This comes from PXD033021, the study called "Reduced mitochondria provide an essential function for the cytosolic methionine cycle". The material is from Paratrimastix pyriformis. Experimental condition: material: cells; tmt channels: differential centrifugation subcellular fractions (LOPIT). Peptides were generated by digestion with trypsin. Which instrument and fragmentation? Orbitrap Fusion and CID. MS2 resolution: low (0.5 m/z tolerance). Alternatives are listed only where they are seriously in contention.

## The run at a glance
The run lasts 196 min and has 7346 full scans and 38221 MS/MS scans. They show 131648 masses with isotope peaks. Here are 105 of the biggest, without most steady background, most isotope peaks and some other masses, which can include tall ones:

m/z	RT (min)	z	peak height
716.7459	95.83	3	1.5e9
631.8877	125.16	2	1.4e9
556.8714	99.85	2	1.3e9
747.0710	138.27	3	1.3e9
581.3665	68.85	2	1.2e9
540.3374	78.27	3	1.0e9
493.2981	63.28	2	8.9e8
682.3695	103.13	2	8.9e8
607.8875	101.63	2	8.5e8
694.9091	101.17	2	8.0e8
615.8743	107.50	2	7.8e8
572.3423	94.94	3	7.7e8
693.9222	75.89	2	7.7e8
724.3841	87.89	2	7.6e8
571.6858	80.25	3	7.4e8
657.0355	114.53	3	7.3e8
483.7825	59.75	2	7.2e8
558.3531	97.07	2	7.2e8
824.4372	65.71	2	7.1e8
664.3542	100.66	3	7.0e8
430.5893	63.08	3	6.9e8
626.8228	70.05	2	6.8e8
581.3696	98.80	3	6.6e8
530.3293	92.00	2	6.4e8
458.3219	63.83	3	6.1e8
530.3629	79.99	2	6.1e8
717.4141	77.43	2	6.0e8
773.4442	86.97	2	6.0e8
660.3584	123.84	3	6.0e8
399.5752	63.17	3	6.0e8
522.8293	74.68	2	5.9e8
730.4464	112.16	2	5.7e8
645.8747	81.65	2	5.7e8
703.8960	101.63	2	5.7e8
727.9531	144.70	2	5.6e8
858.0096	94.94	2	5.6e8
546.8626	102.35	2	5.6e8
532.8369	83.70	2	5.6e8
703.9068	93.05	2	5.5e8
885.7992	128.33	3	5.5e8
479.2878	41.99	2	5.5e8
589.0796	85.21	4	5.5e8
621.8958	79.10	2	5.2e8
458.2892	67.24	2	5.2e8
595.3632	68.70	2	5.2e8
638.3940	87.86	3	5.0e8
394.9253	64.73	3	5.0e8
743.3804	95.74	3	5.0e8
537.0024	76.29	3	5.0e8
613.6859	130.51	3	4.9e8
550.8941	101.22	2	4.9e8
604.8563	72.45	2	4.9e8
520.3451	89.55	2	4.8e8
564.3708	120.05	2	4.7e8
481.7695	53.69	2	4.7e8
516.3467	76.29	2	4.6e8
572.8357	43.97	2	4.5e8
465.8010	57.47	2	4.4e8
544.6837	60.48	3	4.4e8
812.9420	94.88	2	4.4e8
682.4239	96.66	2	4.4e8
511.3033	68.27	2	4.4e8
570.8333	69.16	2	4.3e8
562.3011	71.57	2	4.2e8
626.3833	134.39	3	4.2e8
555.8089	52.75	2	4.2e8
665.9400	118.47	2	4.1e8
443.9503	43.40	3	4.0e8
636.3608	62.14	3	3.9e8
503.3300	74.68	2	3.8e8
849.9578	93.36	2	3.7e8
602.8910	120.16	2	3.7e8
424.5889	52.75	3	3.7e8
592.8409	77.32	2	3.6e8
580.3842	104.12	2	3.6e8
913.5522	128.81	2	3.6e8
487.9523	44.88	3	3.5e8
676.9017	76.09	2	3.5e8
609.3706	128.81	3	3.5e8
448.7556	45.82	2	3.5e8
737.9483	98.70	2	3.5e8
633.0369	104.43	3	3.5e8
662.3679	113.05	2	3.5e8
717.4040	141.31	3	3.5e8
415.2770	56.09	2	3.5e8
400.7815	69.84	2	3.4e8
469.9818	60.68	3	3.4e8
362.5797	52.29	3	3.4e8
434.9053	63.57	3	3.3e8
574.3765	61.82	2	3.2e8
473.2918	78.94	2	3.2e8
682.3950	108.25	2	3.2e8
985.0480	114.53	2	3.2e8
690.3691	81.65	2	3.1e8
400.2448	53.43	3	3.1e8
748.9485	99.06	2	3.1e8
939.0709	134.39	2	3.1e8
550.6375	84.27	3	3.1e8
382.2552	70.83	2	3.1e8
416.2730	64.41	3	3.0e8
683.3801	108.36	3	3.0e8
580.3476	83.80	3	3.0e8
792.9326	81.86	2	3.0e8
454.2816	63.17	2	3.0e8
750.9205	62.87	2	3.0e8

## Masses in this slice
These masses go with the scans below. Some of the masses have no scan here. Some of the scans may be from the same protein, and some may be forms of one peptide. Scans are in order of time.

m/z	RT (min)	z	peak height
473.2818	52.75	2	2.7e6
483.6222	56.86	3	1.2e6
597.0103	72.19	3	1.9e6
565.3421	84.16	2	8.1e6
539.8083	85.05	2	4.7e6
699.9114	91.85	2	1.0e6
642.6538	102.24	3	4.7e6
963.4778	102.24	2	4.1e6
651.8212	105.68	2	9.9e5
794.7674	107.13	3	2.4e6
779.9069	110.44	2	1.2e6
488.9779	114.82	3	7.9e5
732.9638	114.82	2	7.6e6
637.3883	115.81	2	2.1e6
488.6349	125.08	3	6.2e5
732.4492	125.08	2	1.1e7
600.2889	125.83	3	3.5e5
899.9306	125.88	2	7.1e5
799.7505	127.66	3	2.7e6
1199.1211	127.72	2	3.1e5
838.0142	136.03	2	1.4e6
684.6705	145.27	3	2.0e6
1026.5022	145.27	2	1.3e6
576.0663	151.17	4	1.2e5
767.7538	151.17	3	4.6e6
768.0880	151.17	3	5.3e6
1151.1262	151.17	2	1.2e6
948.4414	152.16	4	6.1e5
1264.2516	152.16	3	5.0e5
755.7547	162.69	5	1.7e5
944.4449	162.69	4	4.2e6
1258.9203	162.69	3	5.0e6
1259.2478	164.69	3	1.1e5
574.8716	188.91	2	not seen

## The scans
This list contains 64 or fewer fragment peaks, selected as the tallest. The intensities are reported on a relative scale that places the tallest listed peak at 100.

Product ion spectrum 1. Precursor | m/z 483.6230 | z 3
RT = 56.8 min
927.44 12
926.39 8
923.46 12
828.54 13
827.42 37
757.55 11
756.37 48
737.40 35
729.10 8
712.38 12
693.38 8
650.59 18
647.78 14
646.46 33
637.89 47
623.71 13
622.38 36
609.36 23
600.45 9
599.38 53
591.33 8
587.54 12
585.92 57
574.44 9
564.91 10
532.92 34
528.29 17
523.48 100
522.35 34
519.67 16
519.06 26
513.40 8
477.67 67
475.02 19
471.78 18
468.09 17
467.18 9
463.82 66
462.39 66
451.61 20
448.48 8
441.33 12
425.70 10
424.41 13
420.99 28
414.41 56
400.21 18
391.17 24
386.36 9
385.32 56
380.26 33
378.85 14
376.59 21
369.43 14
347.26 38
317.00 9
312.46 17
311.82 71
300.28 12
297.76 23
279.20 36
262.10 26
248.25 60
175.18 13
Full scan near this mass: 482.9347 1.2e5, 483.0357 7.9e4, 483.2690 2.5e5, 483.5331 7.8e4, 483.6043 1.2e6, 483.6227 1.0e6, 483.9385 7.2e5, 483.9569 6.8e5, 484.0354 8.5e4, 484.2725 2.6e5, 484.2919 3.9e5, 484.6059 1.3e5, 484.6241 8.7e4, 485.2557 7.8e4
Matched peaks:
175.18,y1
385.32,y3
522.35,y4
737.40,y6
369.43,y6 2+
425.70,y7 2+
528.29,b3
599.38,b4
712.38,b5
927.44,b7
532.92,b8 2+
637.89,b10 2+
400.21,b2 or b6 2+
477.67,precursor-H2O 3+
386.36,y3 iso1
600.45,b4 iso1
Suggested sequence: [+229.1629]-AVQALSQHPIR
Confidence: 0.99

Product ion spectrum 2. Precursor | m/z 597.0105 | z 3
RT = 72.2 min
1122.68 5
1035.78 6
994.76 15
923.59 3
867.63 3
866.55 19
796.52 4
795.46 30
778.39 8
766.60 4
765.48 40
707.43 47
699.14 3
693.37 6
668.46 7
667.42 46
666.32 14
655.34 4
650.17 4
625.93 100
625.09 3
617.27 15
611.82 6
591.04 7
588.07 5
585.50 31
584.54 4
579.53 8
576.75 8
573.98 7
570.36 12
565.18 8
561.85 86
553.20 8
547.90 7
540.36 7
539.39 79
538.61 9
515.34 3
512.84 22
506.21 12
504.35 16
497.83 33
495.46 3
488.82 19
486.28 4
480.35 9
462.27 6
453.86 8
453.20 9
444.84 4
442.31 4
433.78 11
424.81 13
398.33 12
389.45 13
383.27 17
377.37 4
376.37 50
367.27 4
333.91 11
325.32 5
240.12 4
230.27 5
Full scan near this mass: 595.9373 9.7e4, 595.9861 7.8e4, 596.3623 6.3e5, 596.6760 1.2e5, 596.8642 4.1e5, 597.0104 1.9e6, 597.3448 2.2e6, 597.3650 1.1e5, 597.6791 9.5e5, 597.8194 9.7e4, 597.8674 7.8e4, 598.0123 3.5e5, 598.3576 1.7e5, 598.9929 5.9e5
Matched peaks:
376.37,y1
539.39,y2
667.42,y3
795.46,y4
398.33,y4 2+
923.59,y5
512.84,y6 2+
655.34,y8 2+
367.27,b1
480.35,b2
666.32,b3
333.91,b3 2+
765.48,b4
383.27,b4 2+
866.55,b5
433.78,b5 2+
497.83,b6 2+
1122.68,b7
561.85,b7 2+
625.93,b8 2+
707.43,b9 2+
778.39,y4-NH3
424.81,b5-H2O 2+
488.82,b6-H2O 2+
377.37,y1 iso1
540.36,y2 iso1
668.46,y3 iso1
766.60,b4 iso1
796.52,y4 iso1
867.63,b5 iso1
Suggested sequence: [+229.1629]-HIWVTQQQYK[+229.1629]
Confidence: 0.99

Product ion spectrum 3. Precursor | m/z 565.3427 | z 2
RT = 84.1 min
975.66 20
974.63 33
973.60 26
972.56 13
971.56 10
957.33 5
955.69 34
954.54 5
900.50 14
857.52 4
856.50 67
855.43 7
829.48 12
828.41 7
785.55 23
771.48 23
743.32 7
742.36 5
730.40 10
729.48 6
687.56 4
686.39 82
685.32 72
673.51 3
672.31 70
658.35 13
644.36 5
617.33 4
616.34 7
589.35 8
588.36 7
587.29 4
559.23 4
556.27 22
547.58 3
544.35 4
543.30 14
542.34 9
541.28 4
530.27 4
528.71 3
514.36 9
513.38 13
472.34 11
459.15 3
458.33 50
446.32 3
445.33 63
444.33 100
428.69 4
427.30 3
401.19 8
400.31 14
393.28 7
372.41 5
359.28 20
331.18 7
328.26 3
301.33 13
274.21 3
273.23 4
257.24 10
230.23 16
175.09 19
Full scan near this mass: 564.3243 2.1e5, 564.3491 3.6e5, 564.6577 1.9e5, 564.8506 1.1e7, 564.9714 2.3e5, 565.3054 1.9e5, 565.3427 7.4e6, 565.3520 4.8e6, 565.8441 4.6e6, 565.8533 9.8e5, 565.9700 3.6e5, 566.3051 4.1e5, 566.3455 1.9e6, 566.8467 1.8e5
Matched peaks:
175.09,y1
274.21,y2
458.33,y4
587.29,y5
658.35,y6
771.48,y7
359.28,b1
472.34,b2
543.30,b3
672.31,b4
785.55,b5
856.50,b6
955.69,b7
257.24,y2-NH3
328.26,y3-NH3
331.18,a1
444.33,a2
644.36,a4
556.27,precursor-H2O 2+
459.15,y4 iso1
544.35,b3 iso1
673.51,b4 iso1
857.52,b6 iso1
Suggested sequence: [+229.1629]-EIAELAVR
Confidence: 0.99

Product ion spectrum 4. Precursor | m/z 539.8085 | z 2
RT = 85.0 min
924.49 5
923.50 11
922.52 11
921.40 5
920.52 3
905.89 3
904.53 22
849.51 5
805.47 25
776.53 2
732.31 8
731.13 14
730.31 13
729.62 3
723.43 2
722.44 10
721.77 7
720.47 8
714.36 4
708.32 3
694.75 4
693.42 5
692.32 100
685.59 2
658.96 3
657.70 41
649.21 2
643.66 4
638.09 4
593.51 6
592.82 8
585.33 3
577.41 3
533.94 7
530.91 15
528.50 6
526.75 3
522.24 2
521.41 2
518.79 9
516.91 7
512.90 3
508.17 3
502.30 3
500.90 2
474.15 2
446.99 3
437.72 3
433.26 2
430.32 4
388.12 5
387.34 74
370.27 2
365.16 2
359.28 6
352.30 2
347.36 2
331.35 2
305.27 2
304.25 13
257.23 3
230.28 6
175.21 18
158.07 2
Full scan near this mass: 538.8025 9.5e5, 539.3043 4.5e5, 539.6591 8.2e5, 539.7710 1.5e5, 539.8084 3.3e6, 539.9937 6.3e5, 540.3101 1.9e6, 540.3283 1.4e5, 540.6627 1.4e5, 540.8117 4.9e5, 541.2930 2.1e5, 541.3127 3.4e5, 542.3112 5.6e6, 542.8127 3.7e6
Matched peaks:
175.21,y1
387.34,y3
502.30,y4
720.47,y6
359.28,b1
430.32,b2
577.41,b3
692.32,b4
805.47,b5
904.53,b6
158.07,y1-NH3
257.23,y2-NH3
370.27,y3-NH3
331.35,a1
530.91,precursor-H2O 2+
693.42,b4 iso1
Suggested sequence: [+229.1629]-EAFDIVR
Confidence: 0.99

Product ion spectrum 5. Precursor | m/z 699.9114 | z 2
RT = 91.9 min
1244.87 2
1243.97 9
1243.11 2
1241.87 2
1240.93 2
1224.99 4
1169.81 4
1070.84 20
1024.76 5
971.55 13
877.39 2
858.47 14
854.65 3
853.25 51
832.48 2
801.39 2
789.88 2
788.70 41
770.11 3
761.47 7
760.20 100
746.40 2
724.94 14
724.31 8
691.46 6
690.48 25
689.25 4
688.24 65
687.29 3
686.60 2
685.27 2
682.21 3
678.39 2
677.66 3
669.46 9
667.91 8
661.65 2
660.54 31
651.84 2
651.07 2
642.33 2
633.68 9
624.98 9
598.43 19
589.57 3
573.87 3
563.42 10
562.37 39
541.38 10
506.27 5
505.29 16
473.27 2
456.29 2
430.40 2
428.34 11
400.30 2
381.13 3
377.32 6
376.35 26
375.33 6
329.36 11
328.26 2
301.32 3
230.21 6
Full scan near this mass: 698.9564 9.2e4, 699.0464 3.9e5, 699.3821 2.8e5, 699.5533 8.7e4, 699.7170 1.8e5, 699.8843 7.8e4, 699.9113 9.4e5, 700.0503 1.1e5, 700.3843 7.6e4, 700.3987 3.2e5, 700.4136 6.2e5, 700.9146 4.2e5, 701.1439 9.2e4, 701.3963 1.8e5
Matched peaks:
375.33,y3
801.39,y7
858.47,y8
971.55,y9
329.36,b1
428.34,b2
541.38,b3
598.43,b4
1024.76,b8
685.27,y6-NH3
301.32,a1
400.30,a2
Suggested sequence: [+229.1629]-VVLGVPTEAER
Confidence: 0.99

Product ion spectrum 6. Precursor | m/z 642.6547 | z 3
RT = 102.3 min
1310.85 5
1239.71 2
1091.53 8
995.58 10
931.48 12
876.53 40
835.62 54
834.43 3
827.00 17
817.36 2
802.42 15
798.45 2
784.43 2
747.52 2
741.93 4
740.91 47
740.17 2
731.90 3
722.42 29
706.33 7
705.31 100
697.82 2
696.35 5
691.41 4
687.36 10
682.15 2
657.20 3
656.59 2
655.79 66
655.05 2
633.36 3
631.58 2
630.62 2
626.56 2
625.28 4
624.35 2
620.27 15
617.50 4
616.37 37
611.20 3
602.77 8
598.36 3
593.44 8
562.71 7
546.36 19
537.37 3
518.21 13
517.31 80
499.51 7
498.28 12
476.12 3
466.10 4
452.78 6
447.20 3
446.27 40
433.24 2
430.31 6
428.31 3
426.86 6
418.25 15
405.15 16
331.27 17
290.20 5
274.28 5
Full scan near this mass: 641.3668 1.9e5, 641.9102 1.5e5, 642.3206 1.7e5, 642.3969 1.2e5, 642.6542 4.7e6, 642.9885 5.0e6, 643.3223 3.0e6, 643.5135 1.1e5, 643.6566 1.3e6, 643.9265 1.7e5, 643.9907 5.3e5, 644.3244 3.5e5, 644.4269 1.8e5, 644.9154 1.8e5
Matched peaks:
274.28,y2
446.27,y4
517.31,y5
616.37,y6
687.36,y7
802.42,y8
931.48,y9
1091.53,y10
546.36,y10 2+
602.77,y11 2+
430.31,b2
593.44,b3
722.42,b4
835.62,b5
418.25,b5 2+
995.58,b6
498.28,b6 2+
1239.71,b8
620.27,b8 2+
655.79,b9 2+
705.31,b10 2+
740.91,b11 2+
827.00,b13 2+
876.53,b14 2+
428.31,y4-H2O
598.36,y6-H2O
784.43,y8-H2O
696.35,b10-H2O 2+
731.90,b11-H2O 2+
331.27,y3 or b1
447.20,y4 iso1
518.21,y5 iso1
617.50,y6 iso1
Suggested sequence: [+229.1629]-TVYEIC[+57.0215]EDAVADGVR
Confidence: 0.99

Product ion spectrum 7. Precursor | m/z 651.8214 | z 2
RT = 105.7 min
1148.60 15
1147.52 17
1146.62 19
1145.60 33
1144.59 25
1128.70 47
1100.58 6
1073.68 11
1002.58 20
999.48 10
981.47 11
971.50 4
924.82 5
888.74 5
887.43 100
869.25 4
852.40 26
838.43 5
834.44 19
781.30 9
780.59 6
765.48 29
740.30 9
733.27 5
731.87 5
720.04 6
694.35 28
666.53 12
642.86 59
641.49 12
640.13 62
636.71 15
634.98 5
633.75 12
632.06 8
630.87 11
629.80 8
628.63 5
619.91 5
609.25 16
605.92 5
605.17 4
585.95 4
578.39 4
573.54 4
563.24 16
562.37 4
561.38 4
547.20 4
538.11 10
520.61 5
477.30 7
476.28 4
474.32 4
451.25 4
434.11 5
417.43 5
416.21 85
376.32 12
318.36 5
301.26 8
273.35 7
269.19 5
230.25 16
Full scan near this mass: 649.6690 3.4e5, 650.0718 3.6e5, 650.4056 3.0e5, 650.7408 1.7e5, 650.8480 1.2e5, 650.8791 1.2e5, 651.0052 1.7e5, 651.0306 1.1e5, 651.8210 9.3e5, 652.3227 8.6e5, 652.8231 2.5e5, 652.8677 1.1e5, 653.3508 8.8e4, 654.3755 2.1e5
Matched peaks:
451.25,y3
538.11,y4
609.25,y5
740.30,y6
887.43,y7
1002.58,y8
301.26,b1
416.21,b2
563.24,b3
694.35,b4
765.48,b5
852.40,b6
999.48,b7
1128.70,b8
834.44,b6-H2O
981.47,b7-H2O
273.35,a1
971.50,a7
1100.58,a8
642.86,precursor-H2O 2+
Suggested sequence: [+229.1629]-ADFMASFER
Confidence: 0.99

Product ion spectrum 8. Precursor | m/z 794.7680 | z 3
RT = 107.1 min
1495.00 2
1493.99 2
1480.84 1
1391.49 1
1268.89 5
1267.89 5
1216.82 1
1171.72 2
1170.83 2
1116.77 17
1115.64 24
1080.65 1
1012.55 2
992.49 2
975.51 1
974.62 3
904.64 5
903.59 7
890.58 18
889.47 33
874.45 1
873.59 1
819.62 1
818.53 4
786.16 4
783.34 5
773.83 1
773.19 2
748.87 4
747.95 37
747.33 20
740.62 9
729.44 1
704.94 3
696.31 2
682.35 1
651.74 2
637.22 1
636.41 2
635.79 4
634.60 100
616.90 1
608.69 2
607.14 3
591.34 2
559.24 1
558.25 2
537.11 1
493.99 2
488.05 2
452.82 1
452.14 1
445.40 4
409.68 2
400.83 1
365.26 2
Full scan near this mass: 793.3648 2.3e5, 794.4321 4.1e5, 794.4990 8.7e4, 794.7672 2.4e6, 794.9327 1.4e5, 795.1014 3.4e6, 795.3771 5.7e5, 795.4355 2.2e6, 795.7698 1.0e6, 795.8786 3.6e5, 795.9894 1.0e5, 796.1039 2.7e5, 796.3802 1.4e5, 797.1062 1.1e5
Matched peaks:
903.59,y8
974.62,y9
1170.83,y11
1267.89,y12
634.60,y12 2+
1493.99,y14
783.34,y15 2+
889.47,b7
445.40,b7 2+
1115.64,b9
607.14,b10 2+
704.94,b12 2+
740.62,b13 2+
747.33,b5 or y14 2+
890.58,b7 iso1
904.64,y8 iso1
975.51,y9 iso1
1116.77,b9 iso1
1171.72,y11 iso1
1268.89,y12 iso1
1495.00,y14 iso1
Suggested sequence: [+229.1629]-ETVSTAAPEPPVAPAVVQAYR
Confidence: 0.99

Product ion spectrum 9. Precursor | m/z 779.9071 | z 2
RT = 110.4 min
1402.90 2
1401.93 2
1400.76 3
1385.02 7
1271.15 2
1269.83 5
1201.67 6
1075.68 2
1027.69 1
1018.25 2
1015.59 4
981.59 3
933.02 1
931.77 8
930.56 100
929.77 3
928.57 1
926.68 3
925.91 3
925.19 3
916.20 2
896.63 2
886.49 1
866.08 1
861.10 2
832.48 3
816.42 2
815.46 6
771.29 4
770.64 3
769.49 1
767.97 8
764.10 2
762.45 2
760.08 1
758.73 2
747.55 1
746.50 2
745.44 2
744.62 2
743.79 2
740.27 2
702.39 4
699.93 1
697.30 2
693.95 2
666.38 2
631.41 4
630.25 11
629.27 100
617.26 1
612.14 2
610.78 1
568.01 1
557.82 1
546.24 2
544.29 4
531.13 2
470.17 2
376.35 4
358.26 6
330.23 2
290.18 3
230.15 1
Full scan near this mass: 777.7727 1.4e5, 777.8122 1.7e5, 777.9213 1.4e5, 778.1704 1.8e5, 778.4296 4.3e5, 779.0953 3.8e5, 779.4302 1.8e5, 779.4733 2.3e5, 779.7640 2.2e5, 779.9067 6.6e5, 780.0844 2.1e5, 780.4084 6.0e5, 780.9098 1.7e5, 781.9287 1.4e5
Matched peaks:
290.18,y2
629.27,y5
1015.59,y9
1201.67,y10
358.26,b1
544.29,b2
631.41,b3
702.39,b4
815.46,b5
930.56,b6
1269.83,b9
630.25,y5 iso1
816.42,b5 iso1
Suggested sequence: [+229.1629]-QWSAIDPLEDR
Confidence: 0.99

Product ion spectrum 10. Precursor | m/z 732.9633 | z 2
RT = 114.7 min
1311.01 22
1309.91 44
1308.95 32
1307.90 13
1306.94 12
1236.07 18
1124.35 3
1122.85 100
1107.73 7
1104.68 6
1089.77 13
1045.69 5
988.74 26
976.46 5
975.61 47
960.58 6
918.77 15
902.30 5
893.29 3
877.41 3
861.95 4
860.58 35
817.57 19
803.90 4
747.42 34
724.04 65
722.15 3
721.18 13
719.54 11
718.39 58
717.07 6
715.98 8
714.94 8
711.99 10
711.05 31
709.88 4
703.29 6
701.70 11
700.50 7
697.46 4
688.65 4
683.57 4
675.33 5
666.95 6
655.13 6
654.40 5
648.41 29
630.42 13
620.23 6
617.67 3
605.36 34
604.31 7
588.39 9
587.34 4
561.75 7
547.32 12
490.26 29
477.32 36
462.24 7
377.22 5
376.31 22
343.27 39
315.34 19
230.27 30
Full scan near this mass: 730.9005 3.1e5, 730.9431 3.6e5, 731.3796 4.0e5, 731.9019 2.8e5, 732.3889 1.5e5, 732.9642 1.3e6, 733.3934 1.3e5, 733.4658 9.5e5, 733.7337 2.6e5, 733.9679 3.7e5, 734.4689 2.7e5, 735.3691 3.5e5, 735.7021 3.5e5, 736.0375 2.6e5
Matched peaks:
376.31,y1
477.32,y2
605.36,y3
718.39,y4
817.57,y5
918.77,y6
975.61,y7
1122.85,y8
343.27,b1
490.26,b2
547.32,b3
648.41,b4
747.42,b5
860.58,b6
988.74,b7
1089.77,b8
587.34,y3-H2O
588.39,y3-NH3
700.50,y4-H2O
1104.68,y8-H2O
630.42,b4-H2O
315.34,a1
462.24,a2
960.58,a7
724.04,precursor-H2O 2+
377.22,y1 iso1
719.54,y4 iso1
976.46,y7 iso1
Suggested sequence: [+229.1629]-IFGTVLQTK[+229.1629]
Confidence: 0.99

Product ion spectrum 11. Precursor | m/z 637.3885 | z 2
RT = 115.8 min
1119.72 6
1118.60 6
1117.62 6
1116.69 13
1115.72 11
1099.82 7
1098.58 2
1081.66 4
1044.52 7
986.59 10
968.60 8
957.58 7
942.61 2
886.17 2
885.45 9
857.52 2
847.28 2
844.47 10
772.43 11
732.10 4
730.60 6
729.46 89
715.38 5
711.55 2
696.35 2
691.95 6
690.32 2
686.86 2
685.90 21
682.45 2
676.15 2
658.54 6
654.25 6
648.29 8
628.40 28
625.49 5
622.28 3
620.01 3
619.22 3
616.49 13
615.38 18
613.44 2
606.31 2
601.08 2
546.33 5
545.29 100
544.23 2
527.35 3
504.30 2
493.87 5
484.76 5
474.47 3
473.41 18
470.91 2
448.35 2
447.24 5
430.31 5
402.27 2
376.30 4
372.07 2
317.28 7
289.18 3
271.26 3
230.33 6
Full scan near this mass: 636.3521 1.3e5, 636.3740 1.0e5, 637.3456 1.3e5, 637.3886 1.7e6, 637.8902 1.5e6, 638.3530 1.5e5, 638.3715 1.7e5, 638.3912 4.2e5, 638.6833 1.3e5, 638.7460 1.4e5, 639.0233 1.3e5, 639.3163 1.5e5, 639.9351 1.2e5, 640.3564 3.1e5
Matched peaks:
729.46,y7
844.47,y8
957.58,y9
317.28,b1
430.31,b2
545.29,b3
658.54,b4
715.38,b5
772.43,b6
885.45,b7
986.59,b8
711.55,y7-H2O
527.35,b3-H2O
968.60,b8-H2O
1081.66,b9-H2O
289.18,a1
402.27,a2
857.52,a7
628.40,precursor-H2O 2+
546.33,b3 iso1
730.60,y7 iso1
Suggested sequence: [+229.1629]-SLDLGGLTLR
Confidence: 0.99

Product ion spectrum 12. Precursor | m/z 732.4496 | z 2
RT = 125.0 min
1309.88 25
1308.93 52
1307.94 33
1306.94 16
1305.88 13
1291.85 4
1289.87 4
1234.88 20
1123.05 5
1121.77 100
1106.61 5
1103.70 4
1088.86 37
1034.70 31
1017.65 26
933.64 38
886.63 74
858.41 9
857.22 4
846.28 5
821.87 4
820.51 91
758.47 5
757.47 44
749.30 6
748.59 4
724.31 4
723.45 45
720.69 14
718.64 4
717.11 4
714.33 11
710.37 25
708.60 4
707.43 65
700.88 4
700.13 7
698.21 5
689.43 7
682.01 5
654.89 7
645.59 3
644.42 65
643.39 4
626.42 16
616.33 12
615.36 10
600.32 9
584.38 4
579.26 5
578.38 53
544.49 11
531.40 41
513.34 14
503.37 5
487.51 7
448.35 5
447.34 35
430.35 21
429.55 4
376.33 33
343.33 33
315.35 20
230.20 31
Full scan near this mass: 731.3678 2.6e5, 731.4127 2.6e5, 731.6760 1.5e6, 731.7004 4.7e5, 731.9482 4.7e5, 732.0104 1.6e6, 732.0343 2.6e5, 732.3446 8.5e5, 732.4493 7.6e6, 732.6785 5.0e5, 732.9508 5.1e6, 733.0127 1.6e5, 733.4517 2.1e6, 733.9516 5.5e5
Matched peaks:
376.33,y1
447.34,y2
578.38,y3
707.43,y4
820.51,y5
933.64,y6
1034.70,y7
1121.77,y8
343.33,b1
430.35,b2
531.40,b3
644.42,b4
757.47,b5
886.63,b6
1017.65,b7
689.43,y4-H2O
1103.70,y8-H2O
513.34,b3-H2O
626.42,b4-H2O
315.35,a1
503.37,a3
723.45,precursor-H2O 2+
448.35,y2 iso1
579.26,y3 iso1
645.59,b4 iso1
708.60,y4 iso1
758.47,b5 iso1
Suggested sequence: [+229.1629]-ISTIIEMAK[+229.1629]
Confidence: 0.99

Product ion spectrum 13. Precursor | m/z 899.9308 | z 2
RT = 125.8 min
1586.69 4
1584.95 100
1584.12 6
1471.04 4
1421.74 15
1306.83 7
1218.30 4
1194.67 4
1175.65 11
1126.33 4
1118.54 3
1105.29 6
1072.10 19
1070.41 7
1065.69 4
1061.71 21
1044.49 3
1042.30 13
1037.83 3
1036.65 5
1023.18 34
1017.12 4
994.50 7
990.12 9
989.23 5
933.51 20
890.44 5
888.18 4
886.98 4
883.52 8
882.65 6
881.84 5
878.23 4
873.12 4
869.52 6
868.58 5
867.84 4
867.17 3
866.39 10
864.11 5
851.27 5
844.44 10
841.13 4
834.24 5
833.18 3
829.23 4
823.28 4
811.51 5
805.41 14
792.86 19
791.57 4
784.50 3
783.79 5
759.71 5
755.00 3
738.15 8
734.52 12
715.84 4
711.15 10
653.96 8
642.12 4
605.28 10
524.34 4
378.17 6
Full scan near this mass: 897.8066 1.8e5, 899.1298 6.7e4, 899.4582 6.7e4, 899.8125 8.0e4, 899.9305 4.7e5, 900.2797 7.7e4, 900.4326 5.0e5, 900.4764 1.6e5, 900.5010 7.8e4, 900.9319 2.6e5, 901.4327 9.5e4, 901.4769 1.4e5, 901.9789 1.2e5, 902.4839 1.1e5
Matched peaks:
378.17,y3
738.15,y6
866.39,y8
994.50,y9
1065.69,y10
1194.67,y11
605.28,b3
734.52,b4
805.41,b5
933.51,b6
1061.71,b8
1175.65,b9
1306.83,b10
1421.74,b11
1584.95,b12
1044.49,b8-NH3
Suggested sequence: [+229.1629]-EFVEAQGANMDYPV
Confidence: 0.99

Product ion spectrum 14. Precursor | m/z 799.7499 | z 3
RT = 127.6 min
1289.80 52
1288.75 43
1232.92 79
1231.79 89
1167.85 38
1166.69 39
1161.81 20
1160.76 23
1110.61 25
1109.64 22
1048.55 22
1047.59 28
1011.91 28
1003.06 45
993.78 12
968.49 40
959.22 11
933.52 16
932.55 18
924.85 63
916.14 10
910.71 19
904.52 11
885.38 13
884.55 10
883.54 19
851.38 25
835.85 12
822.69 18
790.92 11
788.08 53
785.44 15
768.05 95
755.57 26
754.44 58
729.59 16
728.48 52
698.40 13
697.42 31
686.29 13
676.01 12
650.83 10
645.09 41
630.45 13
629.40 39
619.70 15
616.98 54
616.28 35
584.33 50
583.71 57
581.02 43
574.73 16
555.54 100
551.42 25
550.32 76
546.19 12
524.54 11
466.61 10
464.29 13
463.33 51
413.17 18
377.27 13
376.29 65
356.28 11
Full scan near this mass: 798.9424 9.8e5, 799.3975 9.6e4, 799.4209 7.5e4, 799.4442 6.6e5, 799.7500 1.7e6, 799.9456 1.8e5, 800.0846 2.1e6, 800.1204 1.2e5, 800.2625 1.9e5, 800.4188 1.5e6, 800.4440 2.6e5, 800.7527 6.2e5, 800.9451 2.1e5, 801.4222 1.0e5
Matched peaks:
376.29,y1
463.33,y2
550.32,y3
697.42,y4
754.44,y5
883.54,y6
1109.64,y8
555.54,y8 2+
1166.69,y9
583.71,y9 2+
619.70,y10 2+
676.01,y11 2+
835.85,y14 2+
885.38,y15 2+
629.40,b4
728.48,b5
785.44,b6
932.55,b7
1047.59,b8
1160.76,b9
581.02,b9 2+
1231.79,b10
616.28,b10 2+
1288.75,b11
645.09,b11 2+
822.69,b14 2+
924.85,b16 2+
959.22,b17-H2O 2+
904.52,a7
377.27,y1 iso1
464.29,y2 iso1
551.42,y3 iso1
630.45,b4 iso1
698.40,y4 iso1
729.59,b5 iso1
755.57,y5 iso1
884.55,y6 iso1
1048.55,b8 iso1
1161.81,b9 iso1
1232.92,b10 iso1
Suggested sequence: [+229.1629]-DQGVVGFDLAGPEEGFSSK[+229.1629]
Confidence: 0.99

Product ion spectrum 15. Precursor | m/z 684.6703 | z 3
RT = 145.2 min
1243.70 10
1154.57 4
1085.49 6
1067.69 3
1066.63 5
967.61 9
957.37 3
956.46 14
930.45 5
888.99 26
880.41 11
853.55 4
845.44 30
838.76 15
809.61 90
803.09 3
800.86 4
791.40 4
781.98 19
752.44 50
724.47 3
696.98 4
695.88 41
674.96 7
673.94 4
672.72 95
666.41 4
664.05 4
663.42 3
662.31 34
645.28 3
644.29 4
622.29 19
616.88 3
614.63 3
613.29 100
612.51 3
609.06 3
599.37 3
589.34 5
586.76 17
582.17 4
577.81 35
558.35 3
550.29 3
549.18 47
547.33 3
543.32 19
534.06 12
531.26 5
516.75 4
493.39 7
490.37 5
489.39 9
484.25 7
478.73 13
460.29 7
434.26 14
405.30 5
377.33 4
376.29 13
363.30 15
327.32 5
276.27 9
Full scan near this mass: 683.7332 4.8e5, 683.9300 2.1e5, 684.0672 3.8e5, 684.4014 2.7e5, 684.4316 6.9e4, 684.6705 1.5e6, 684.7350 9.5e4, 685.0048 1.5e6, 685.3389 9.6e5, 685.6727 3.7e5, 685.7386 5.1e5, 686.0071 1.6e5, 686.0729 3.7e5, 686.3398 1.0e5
Matched peaks:
276.27,y2
363.30,y3
434.26,y4
662.31,y6
880.41,y8
967.61,y9
484.25,y9 2+
589.34,b3
956.46,b6
478.73,b6 2+
1085.49,b7
543.32,b7 2+
586.76,b8 2+
695.88,b10 2+
845.44,b13 2+
888.99,b14 2+
531.26,y5-H2O
1154.57,b8-H2O
577.81,b8-H2O 2+
549.18,y5 or y10 2+
613.29,b9-H2O 2+ or y11-H2O 2+
622.29,y11 2+ or b9 2+
752.44,b4 or b11 2+
809.61,y7 or b5
1243.70,y11 or b9
663.42,y6 iso1
957.37,b6 iso1
Suggested sequence: [+229.1629]-MIDYGFESAFLDASTR
Confidence: 0.99

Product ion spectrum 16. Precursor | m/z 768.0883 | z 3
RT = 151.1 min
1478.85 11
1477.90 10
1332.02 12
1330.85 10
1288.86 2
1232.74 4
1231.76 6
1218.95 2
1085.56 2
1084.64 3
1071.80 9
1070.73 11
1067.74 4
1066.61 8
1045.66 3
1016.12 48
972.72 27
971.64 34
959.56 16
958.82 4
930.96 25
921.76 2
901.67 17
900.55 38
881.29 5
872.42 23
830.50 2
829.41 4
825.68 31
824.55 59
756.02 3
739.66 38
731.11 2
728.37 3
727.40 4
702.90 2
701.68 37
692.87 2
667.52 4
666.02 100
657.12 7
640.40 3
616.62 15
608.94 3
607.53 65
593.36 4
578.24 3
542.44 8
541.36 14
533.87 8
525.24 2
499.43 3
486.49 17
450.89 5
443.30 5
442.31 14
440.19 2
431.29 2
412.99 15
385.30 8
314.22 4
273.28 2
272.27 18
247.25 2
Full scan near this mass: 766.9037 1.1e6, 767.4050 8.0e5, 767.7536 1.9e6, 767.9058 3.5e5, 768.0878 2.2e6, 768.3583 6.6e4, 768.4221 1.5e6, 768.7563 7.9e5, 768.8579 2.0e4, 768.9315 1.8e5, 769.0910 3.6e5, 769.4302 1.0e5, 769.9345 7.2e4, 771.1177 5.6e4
Matched peaks:
272.27,y2
385.30,y3
442.31,y4
541.36,y5
640.40,y6
727.40,y7
824.55,y8
412.99,y8 2+
971.64,y9
486.49,y9 2+
1070.73,y10
701.68,y13 2+
542.44,b4
829.41,b7
900.55,b8
1084.64,b10
1231.76,b11
616.62,b11 2+
1330.85,b12
666.02,b12 2+
1477.90,b13
739.66,b13 2+
930.96,b17 2+
1066.61,b10-H2O
533.87,b10-H2O 2+
607.53,b11-H2O 2+
657.12,b12-H2O 2+
921.76,b17-H2O 2+
825.68,y8 iso1
830.50,b7 iso1
901.67,b8 iso1
1067.74,b10-H2O iso1
1071.80,y10 iso1
1085.56,b10 iso1
1232.74,b11 iso1
1478.85,b13 iso1
Suggested sequence: [+229.1629]-AGLAGDDAPSFVFPSVVGIPR as its M+1 isotope
Confidence: 0.99

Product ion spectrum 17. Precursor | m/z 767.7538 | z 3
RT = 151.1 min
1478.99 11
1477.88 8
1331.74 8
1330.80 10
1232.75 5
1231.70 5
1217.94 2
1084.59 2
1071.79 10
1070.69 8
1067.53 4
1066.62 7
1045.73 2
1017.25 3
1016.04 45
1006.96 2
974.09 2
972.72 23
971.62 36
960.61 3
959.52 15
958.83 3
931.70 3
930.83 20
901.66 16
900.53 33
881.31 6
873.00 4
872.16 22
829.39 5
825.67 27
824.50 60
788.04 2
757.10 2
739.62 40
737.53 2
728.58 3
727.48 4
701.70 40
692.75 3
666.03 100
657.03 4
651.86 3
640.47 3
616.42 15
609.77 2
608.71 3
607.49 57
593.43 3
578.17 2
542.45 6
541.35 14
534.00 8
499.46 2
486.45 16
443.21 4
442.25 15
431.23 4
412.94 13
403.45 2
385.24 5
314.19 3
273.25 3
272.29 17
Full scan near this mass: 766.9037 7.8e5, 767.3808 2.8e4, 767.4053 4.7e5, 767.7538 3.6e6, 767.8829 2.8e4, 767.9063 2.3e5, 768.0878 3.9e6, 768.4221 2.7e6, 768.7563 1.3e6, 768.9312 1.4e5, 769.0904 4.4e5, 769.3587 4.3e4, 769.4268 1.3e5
Matched peaks:
272.29,y2
385.24,y3
442.25,y4
541.35,y5
640.47,y6
727.48,y7
824.50,y8
412.94,y8 2+
971.62,y9
486.45,y9 2+
1070.69,y10
1217.94,y11
701.70,y13 2+
829.39,b7
900.53,b8
1084.59,b10
1231.70,b11
616.42,b11 2+
1330.80,b12
666.03,b12 2+
1477.88,b13
739.62,b13 2+
788.04,b14 2+
930.83,b17 2+
1016.04,b19 2+
1066.62,b10-H2O
534.00,b10-H2O 2+
607.49,b11-H2O 2+
657.03,b12-H2O 2+
872.16,b16-H2O 2+ or y17-NH3 2+
443.21,y4 iso1
825.67,y8 iso1
901.66,b8 iso1
1067.53,b10-H2O iso1
1331.74,b12 iso1
Suggested sequence: [+229.1629]-AGLAGDDAPSFVFPSVVGIPR
Confidence: 0.99

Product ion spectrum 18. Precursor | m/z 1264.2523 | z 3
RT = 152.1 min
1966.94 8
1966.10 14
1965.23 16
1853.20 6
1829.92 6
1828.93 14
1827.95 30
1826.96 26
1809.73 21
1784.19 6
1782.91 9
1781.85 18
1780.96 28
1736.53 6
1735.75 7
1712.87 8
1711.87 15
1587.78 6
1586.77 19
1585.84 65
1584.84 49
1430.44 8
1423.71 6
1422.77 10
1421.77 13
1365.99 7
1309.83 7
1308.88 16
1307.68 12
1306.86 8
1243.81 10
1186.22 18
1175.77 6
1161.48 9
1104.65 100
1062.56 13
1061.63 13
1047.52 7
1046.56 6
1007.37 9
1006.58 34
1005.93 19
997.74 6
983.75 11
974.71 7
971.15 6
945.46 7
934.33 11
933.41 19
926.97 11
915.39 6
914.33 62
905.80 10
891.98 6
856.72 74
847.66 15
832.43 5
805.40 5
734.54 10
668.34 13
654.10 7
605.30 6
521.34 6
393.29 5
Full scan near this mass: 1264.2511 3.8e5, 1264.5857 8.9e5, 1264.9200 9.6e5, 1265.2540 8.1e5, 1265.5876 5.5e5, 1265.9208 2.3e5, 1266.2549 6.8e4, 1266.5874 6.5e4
Compared with scan 13, the neutral mass is about 1991.89 Da heavier. Recurring here: that scan's b4, b5, b8, b9, b10, b11 and b12.
Matched peaks:
393.29,y3
521.34,y4
668.34,y5
945.46,y7
1307.68,y10
1711.87,y14
856.72,y14 2+
1826.96,y15
914.33,y15 2+
1005.93,y17 2+
1308.88,y22 2+
1365.99,y23 2+
734.54,b4
805.40,b5
1061.63,b8
1175.77,b9
1306.86,b10
1421.77,b11
1584.84,b12
1780.96,b14
1161.48,b20 2+
1422.77,b11 iso1
1712.87,y14 iso1
1781.85,b14 iso1
1827.95,y15 iso1
Suggested sequence: [+229.1629]-EFVEAQGANMDYPVAIDPSGYM[+15.9949]NTNYFQAFR
Confidence: 0.99

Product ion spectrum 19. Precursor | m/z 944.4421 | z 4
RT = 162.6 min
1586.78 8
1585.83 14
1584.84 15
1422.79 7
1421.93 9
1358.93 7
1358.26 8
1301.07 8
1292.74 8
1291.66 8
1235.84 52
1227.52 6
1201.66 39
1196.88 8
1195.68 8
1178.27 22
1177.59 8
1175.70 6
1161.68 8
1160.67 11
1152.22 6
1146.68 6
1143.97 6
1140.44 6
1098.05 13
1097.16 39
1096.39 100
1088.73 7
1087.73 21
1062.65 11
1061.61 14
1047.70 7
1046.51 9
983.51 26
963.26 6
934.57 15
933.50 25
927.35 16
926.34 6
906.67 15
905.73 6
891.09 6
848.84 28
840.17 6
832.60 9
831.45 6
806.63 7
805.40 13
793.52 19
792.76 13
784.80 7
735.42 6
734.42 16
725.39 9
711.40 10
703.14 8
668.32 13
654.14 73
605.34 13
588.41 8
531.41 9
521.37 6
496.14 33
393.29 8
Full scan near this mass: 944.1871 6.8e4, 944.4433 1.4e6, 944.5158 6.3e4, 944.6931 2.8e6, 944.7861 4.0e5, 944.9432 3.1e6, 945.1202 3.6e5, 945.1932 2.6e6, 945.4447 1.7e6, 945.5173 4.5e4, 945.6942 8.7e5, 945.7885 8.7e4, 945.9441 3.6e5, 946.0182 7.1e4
Relative to scan 18, this peptide measures about 16.00 Da lighter. Shared peaks include scan 18's b4, b5, b8, b9, b12, y3, y4 and y5. Moved by the same mass, divided by the ion's charge: that scan's y22 2+ to 1301.07.
Matched peaks:
393.29,y3
521.37,y4
668.32,y5
831.45,y6
1046.51,y8
1160.67,y9
1096.39,y19 2+
1177.59,y20 2+
1301.07,y22 2+
1421.93,y25 2+
605.34,b3
734.42,b4
805.40,b5
933.50,b6
1061.61,b8
531.41,b8 2+
1175.70,b9
654.14,b10 2+
711.40,b11 2+
1584.84,b12
926.34,b15 2+
1152.22,b20-H2O 2+
735.42,b4 iso1
934.57,b6 iso1
1062.65,b8 iso1
1161.68,y9 iso1
Suggested sequence: [+229.1629]-EFVEAQGANMDYPVAIDPSGYMNTNYFQAFR
Confidence: 0.99

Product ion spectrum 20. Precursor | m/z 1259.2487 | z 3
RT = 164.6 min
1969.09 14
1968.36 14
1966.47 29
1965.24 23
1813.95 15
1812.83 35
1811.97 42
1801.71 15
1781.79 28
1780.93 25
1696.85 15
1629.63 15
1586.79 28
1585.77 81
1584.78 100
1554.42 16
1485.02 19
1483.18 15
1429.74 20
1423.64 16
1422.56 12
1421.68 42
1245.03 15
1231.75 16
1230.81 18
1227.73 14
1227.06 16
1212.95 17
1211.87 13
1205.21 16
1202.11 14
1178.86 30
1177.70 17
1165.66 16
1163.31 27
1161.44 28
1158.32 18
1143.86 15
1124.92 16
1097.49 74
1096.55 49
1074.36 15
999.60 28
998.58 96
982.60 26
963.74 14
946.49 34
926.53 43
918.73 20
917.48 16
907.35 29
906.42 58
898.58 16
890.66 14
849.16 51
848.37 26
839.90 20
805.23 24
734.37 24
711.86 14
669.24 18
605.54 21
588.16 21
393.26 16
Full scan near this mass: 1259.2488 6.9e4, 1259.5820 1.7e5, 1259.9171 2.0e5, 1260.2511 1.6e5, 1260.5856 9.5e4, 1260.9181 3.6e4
Compared with scan 19, this peptide measures about 0.98 Da heavier. Recurring here: scan 19's b3, b4, b12, b15 2+, y3 and y19 2+.
Matched peaks:
393.26,y3
669.24,y5
946.49,y7
1696.85,y14
849.16,y14 2+
1811.97,y15
906.42,y15 2+
998.58,y17 2+
1096.55,y19 2+
605.54,b3
734.37,b4
1421.68,b11
1584.78,b12
1780.93,b14
926.53,b15 2+
1554.42,b26 2+
1801.71,b30 2+
917.48,b15-H2O 2+
1161.44,y9 or b20 2+
1422.56,b11 iso1
1585.77,b12 iso1
1781.79,b14 iso1
1812.83,y15 iso1
Suggested sequence: [+229.1629]-EFVEAQGANMDYPVAIDPSGYMNTNYFQ[+0.9840]AFR
Confidence: 0.75
Close rivals: [+229.1629]-EFVEAQGANMDYPVAIDPSGYMNTN[+0.9840]YFQAFR 0.10

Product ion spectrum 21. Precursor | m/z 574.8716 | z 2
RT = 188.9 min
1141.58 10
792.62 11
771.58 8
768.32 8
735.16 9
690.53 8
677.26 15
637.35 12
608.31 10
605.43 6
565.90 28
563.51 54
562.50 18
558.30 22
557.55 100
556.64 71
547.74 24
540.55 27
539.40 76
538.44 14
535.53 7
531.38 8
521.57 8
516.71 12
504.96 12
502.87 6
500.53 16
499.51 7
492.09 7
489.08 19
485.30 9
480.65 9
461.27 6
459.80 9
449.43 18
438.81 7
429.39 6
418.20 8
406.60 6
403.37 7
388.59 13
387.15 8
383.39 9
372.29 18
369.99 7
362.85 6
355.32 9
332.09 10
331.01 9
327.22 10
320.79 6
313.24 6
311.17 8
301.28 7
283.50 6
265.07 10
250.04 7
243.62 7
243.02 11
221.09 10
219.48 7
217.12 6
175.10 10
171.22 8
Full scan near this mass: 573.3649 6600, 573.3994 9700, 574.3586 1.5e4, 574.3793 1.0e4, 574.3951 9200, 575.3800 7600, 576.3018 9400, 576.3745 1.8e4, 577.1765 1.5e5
Matched peaks: -
Suggested sequence: unknown

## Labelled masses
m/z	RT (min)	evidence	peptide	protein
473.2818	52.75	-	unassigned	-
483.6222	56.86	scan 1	[+229.1629]-AVQALSQHPIR	adenosine deaminase (A0ABQ8UL16)
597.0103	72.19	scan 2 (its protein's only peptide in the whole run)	[+229.1629]-HIWVTQQQYK[+229.1629]	Actin-related protein arp1 (A0ABQ8UKH8) (rests on one peptide)
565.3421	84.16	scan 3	[+229.1629]-EIAELAVR	adenosine deaminase (A0ABQ8UL16)
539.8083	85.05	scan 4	[+229.1629]-EAFDIVR	adenosine deaminase (A0ABQ8UL16)
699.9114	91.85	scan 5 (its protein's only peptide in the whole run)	[+229.1629]-VVLGVPTEAER	Uncharacterized protein (A0ABQ8U6G3) (rests on one peptide)
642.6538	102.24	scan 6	[+229.1629]-TVYEIC[+57.0215]EDAVADGVR	adenosine deaminase (A0ABQ8UL16)
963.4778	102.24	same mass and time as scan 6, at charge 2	[+229.1629]-TVYEIC[+57.0215]EDAVADGVR	adenosine deaminase (A0ABQ8UL16)
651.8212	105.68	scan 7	[+229.1629]-ADFMASFER	Flavo-diiron protein FprA1 (A0ABQ8UG79)
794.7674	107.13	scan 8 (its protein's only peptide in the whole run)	[+229.1629]-ETVSTAAPEPPVAPAVVQAYR	Uncharacterized protein (A0ABQ8ULB7) (rests on one peptide)
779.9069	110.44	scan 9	[+229.1629]-QWSAIDPLEDR	Flavo-diiron protein FprA1 (A0ABQ8UG79)
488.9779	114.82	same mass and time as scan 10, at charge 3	[+229.1629]-IFGTVLQTK[+229.1629]	adenosine deaminase (A0ABQ8UL16)
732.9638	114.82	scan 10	[+229.1629]-IFGTVLQTK[+229.1629]	adenosine deaminase (A0ABQ8UL16)
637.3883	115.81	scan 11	[+229.1629]-SLDLGGLTLR	Flavo-diiron protein FprA1 (A0ABQ8UG79)
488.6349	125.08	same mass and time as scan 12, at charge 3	[+229.1629]-ISTIIEMAK[+229.1629]	adenosine deaminase (A0ABQ8UL16)
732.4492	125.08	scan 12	[+229.1629]-ISTIIEMAK[+229.1629]	adenosine deaminase (A0ABQ8UL16)
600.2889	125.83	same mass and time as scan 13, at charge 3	[+229.1629]-EFVEAQGANMDYPV	Thiol-disulfide oxidoreductase ResA (A0ABQ8UIR7)
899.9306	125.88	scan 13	[+229.1629]-EFVEAQGANMDYPV	Thiol-disulfide oxidoreductase ResA (A0ABQ8UIR7)
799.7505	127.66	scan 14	[+229.1629]-DQGVVGFDLAGPEEGFSSK[+229.1629]	adenosine deaminase (A0ABQ8UL16)
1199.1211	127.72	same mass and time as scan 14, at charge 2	[+229.1629]-DQGVVGFDLAGPEEGFSSK[+229.1629]	adenosine deaminase (A0ABQ8UL16)
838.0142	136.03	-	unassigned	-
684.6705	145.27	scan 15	[+229.1629]-MIDYGFESAFLDASTR	adenosine deaminase (A0ABQ8UL16)
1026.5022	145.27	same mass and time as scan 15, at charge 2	[+229.1629]-MIDYGFESAFLDASTR	adenosine deaminase (A0ABQ8UL16)
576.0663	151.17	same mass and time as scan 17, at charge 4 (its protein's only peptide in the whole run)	[+229.1629]-AGLAGDDAPSFVFPSVVGIPR	Actin (A0ABQ8UP96) (rests on one peptide)
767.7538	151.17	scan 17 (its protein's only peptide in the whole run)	[+229.1629]-AGLAGDDAPSFVFPSVVGIPR	Actin (A0ABQ8UP96) (rests on one peptide)
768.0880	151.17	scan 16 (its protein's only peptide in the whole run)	[+229.1629]-AGLAGDDAPSFVFPSVVGIPR as its M+1 isotope	Actin (A0ABQ8UP96) (rests on one peptide)
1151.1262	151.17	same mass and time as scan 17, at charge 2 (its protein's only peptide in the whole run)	[+229.1629]-AGLAGDDAPSFVFPSVVGIPR	Actin (A0ABQ8UP96) (rests on one peptide)
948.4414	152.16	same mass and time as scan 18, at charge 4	[+229.1629]-EFVEAQGANMDYPVAIDPSGYM[+15.9949]NTNYFQAFR	Thiol-disulfide oxidoreductase ResA (A0ABQ8UIR7)
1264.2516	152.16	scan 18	[+229.1629]-EFVEAQGANMDYPVAIDPSGYM[+15.9949]NTNYFQAFR	Thiol-disulfide oxidoreductase ResA (A0ABQ8UIR7)
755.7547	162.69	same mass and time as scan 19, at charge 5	[+229.1629]-EFVEAQGANMDYPVAIDPSGYMNTNYFQAFR	Thiol-disulfide oxidoreductase ResA (A0ABQ8UIR7)
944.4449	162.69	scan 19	[+229.1629]-EFVEAQGANMDYPVAIDPSGYMNTNYFQAFR	Thiol-disulfide oxidoreductase ResA (A0ABQ8UIR7)
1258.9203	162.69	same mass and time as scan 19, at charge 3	[+229.1629]-EFVEAQGANMDYPVAIDPSGYMNTNYFQAFR	Thiol-disulfide oxidoreductase ResA (A0ABQ8UIR7)
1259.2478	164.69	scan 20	[+229.1629]-EFVEAQGANMDYPVAIDPSGYMNTNYFQ[+0.9840]AFR (site uncertain)	Thiol-disulfide oxidoreductase ResA (A0ABQ8UIR7)
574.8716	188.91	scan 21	unassigned	-

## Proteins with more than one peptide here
- Scans 1, 3, 4, 6, 10, 12, 14 and 15: 8 peptides of adenosine deaminase (PAPYR_4924, A0ABQ8UL16). These scans cover residues 37-45, 95-109, 176-194, 198-204, 270-280, 354-369, 511-519 and 597-604 of its 885 residues.
- Scans 7, 9 and 11: 3 peptides of Flavo-diiron protein FprA1 (PAPYR_8445, A0ABQ8UG79). These scans cover residues 205-214, 318-328 and 369-377 of its 508 residues.
- Scans 13, 18, 19 and 20: 2 peptides of Thiol-disulfide oxidoreductase ResA (PAPYR_6216, A0ABQ8UIR7). These scans cover residues 192-222 of its 877 residues.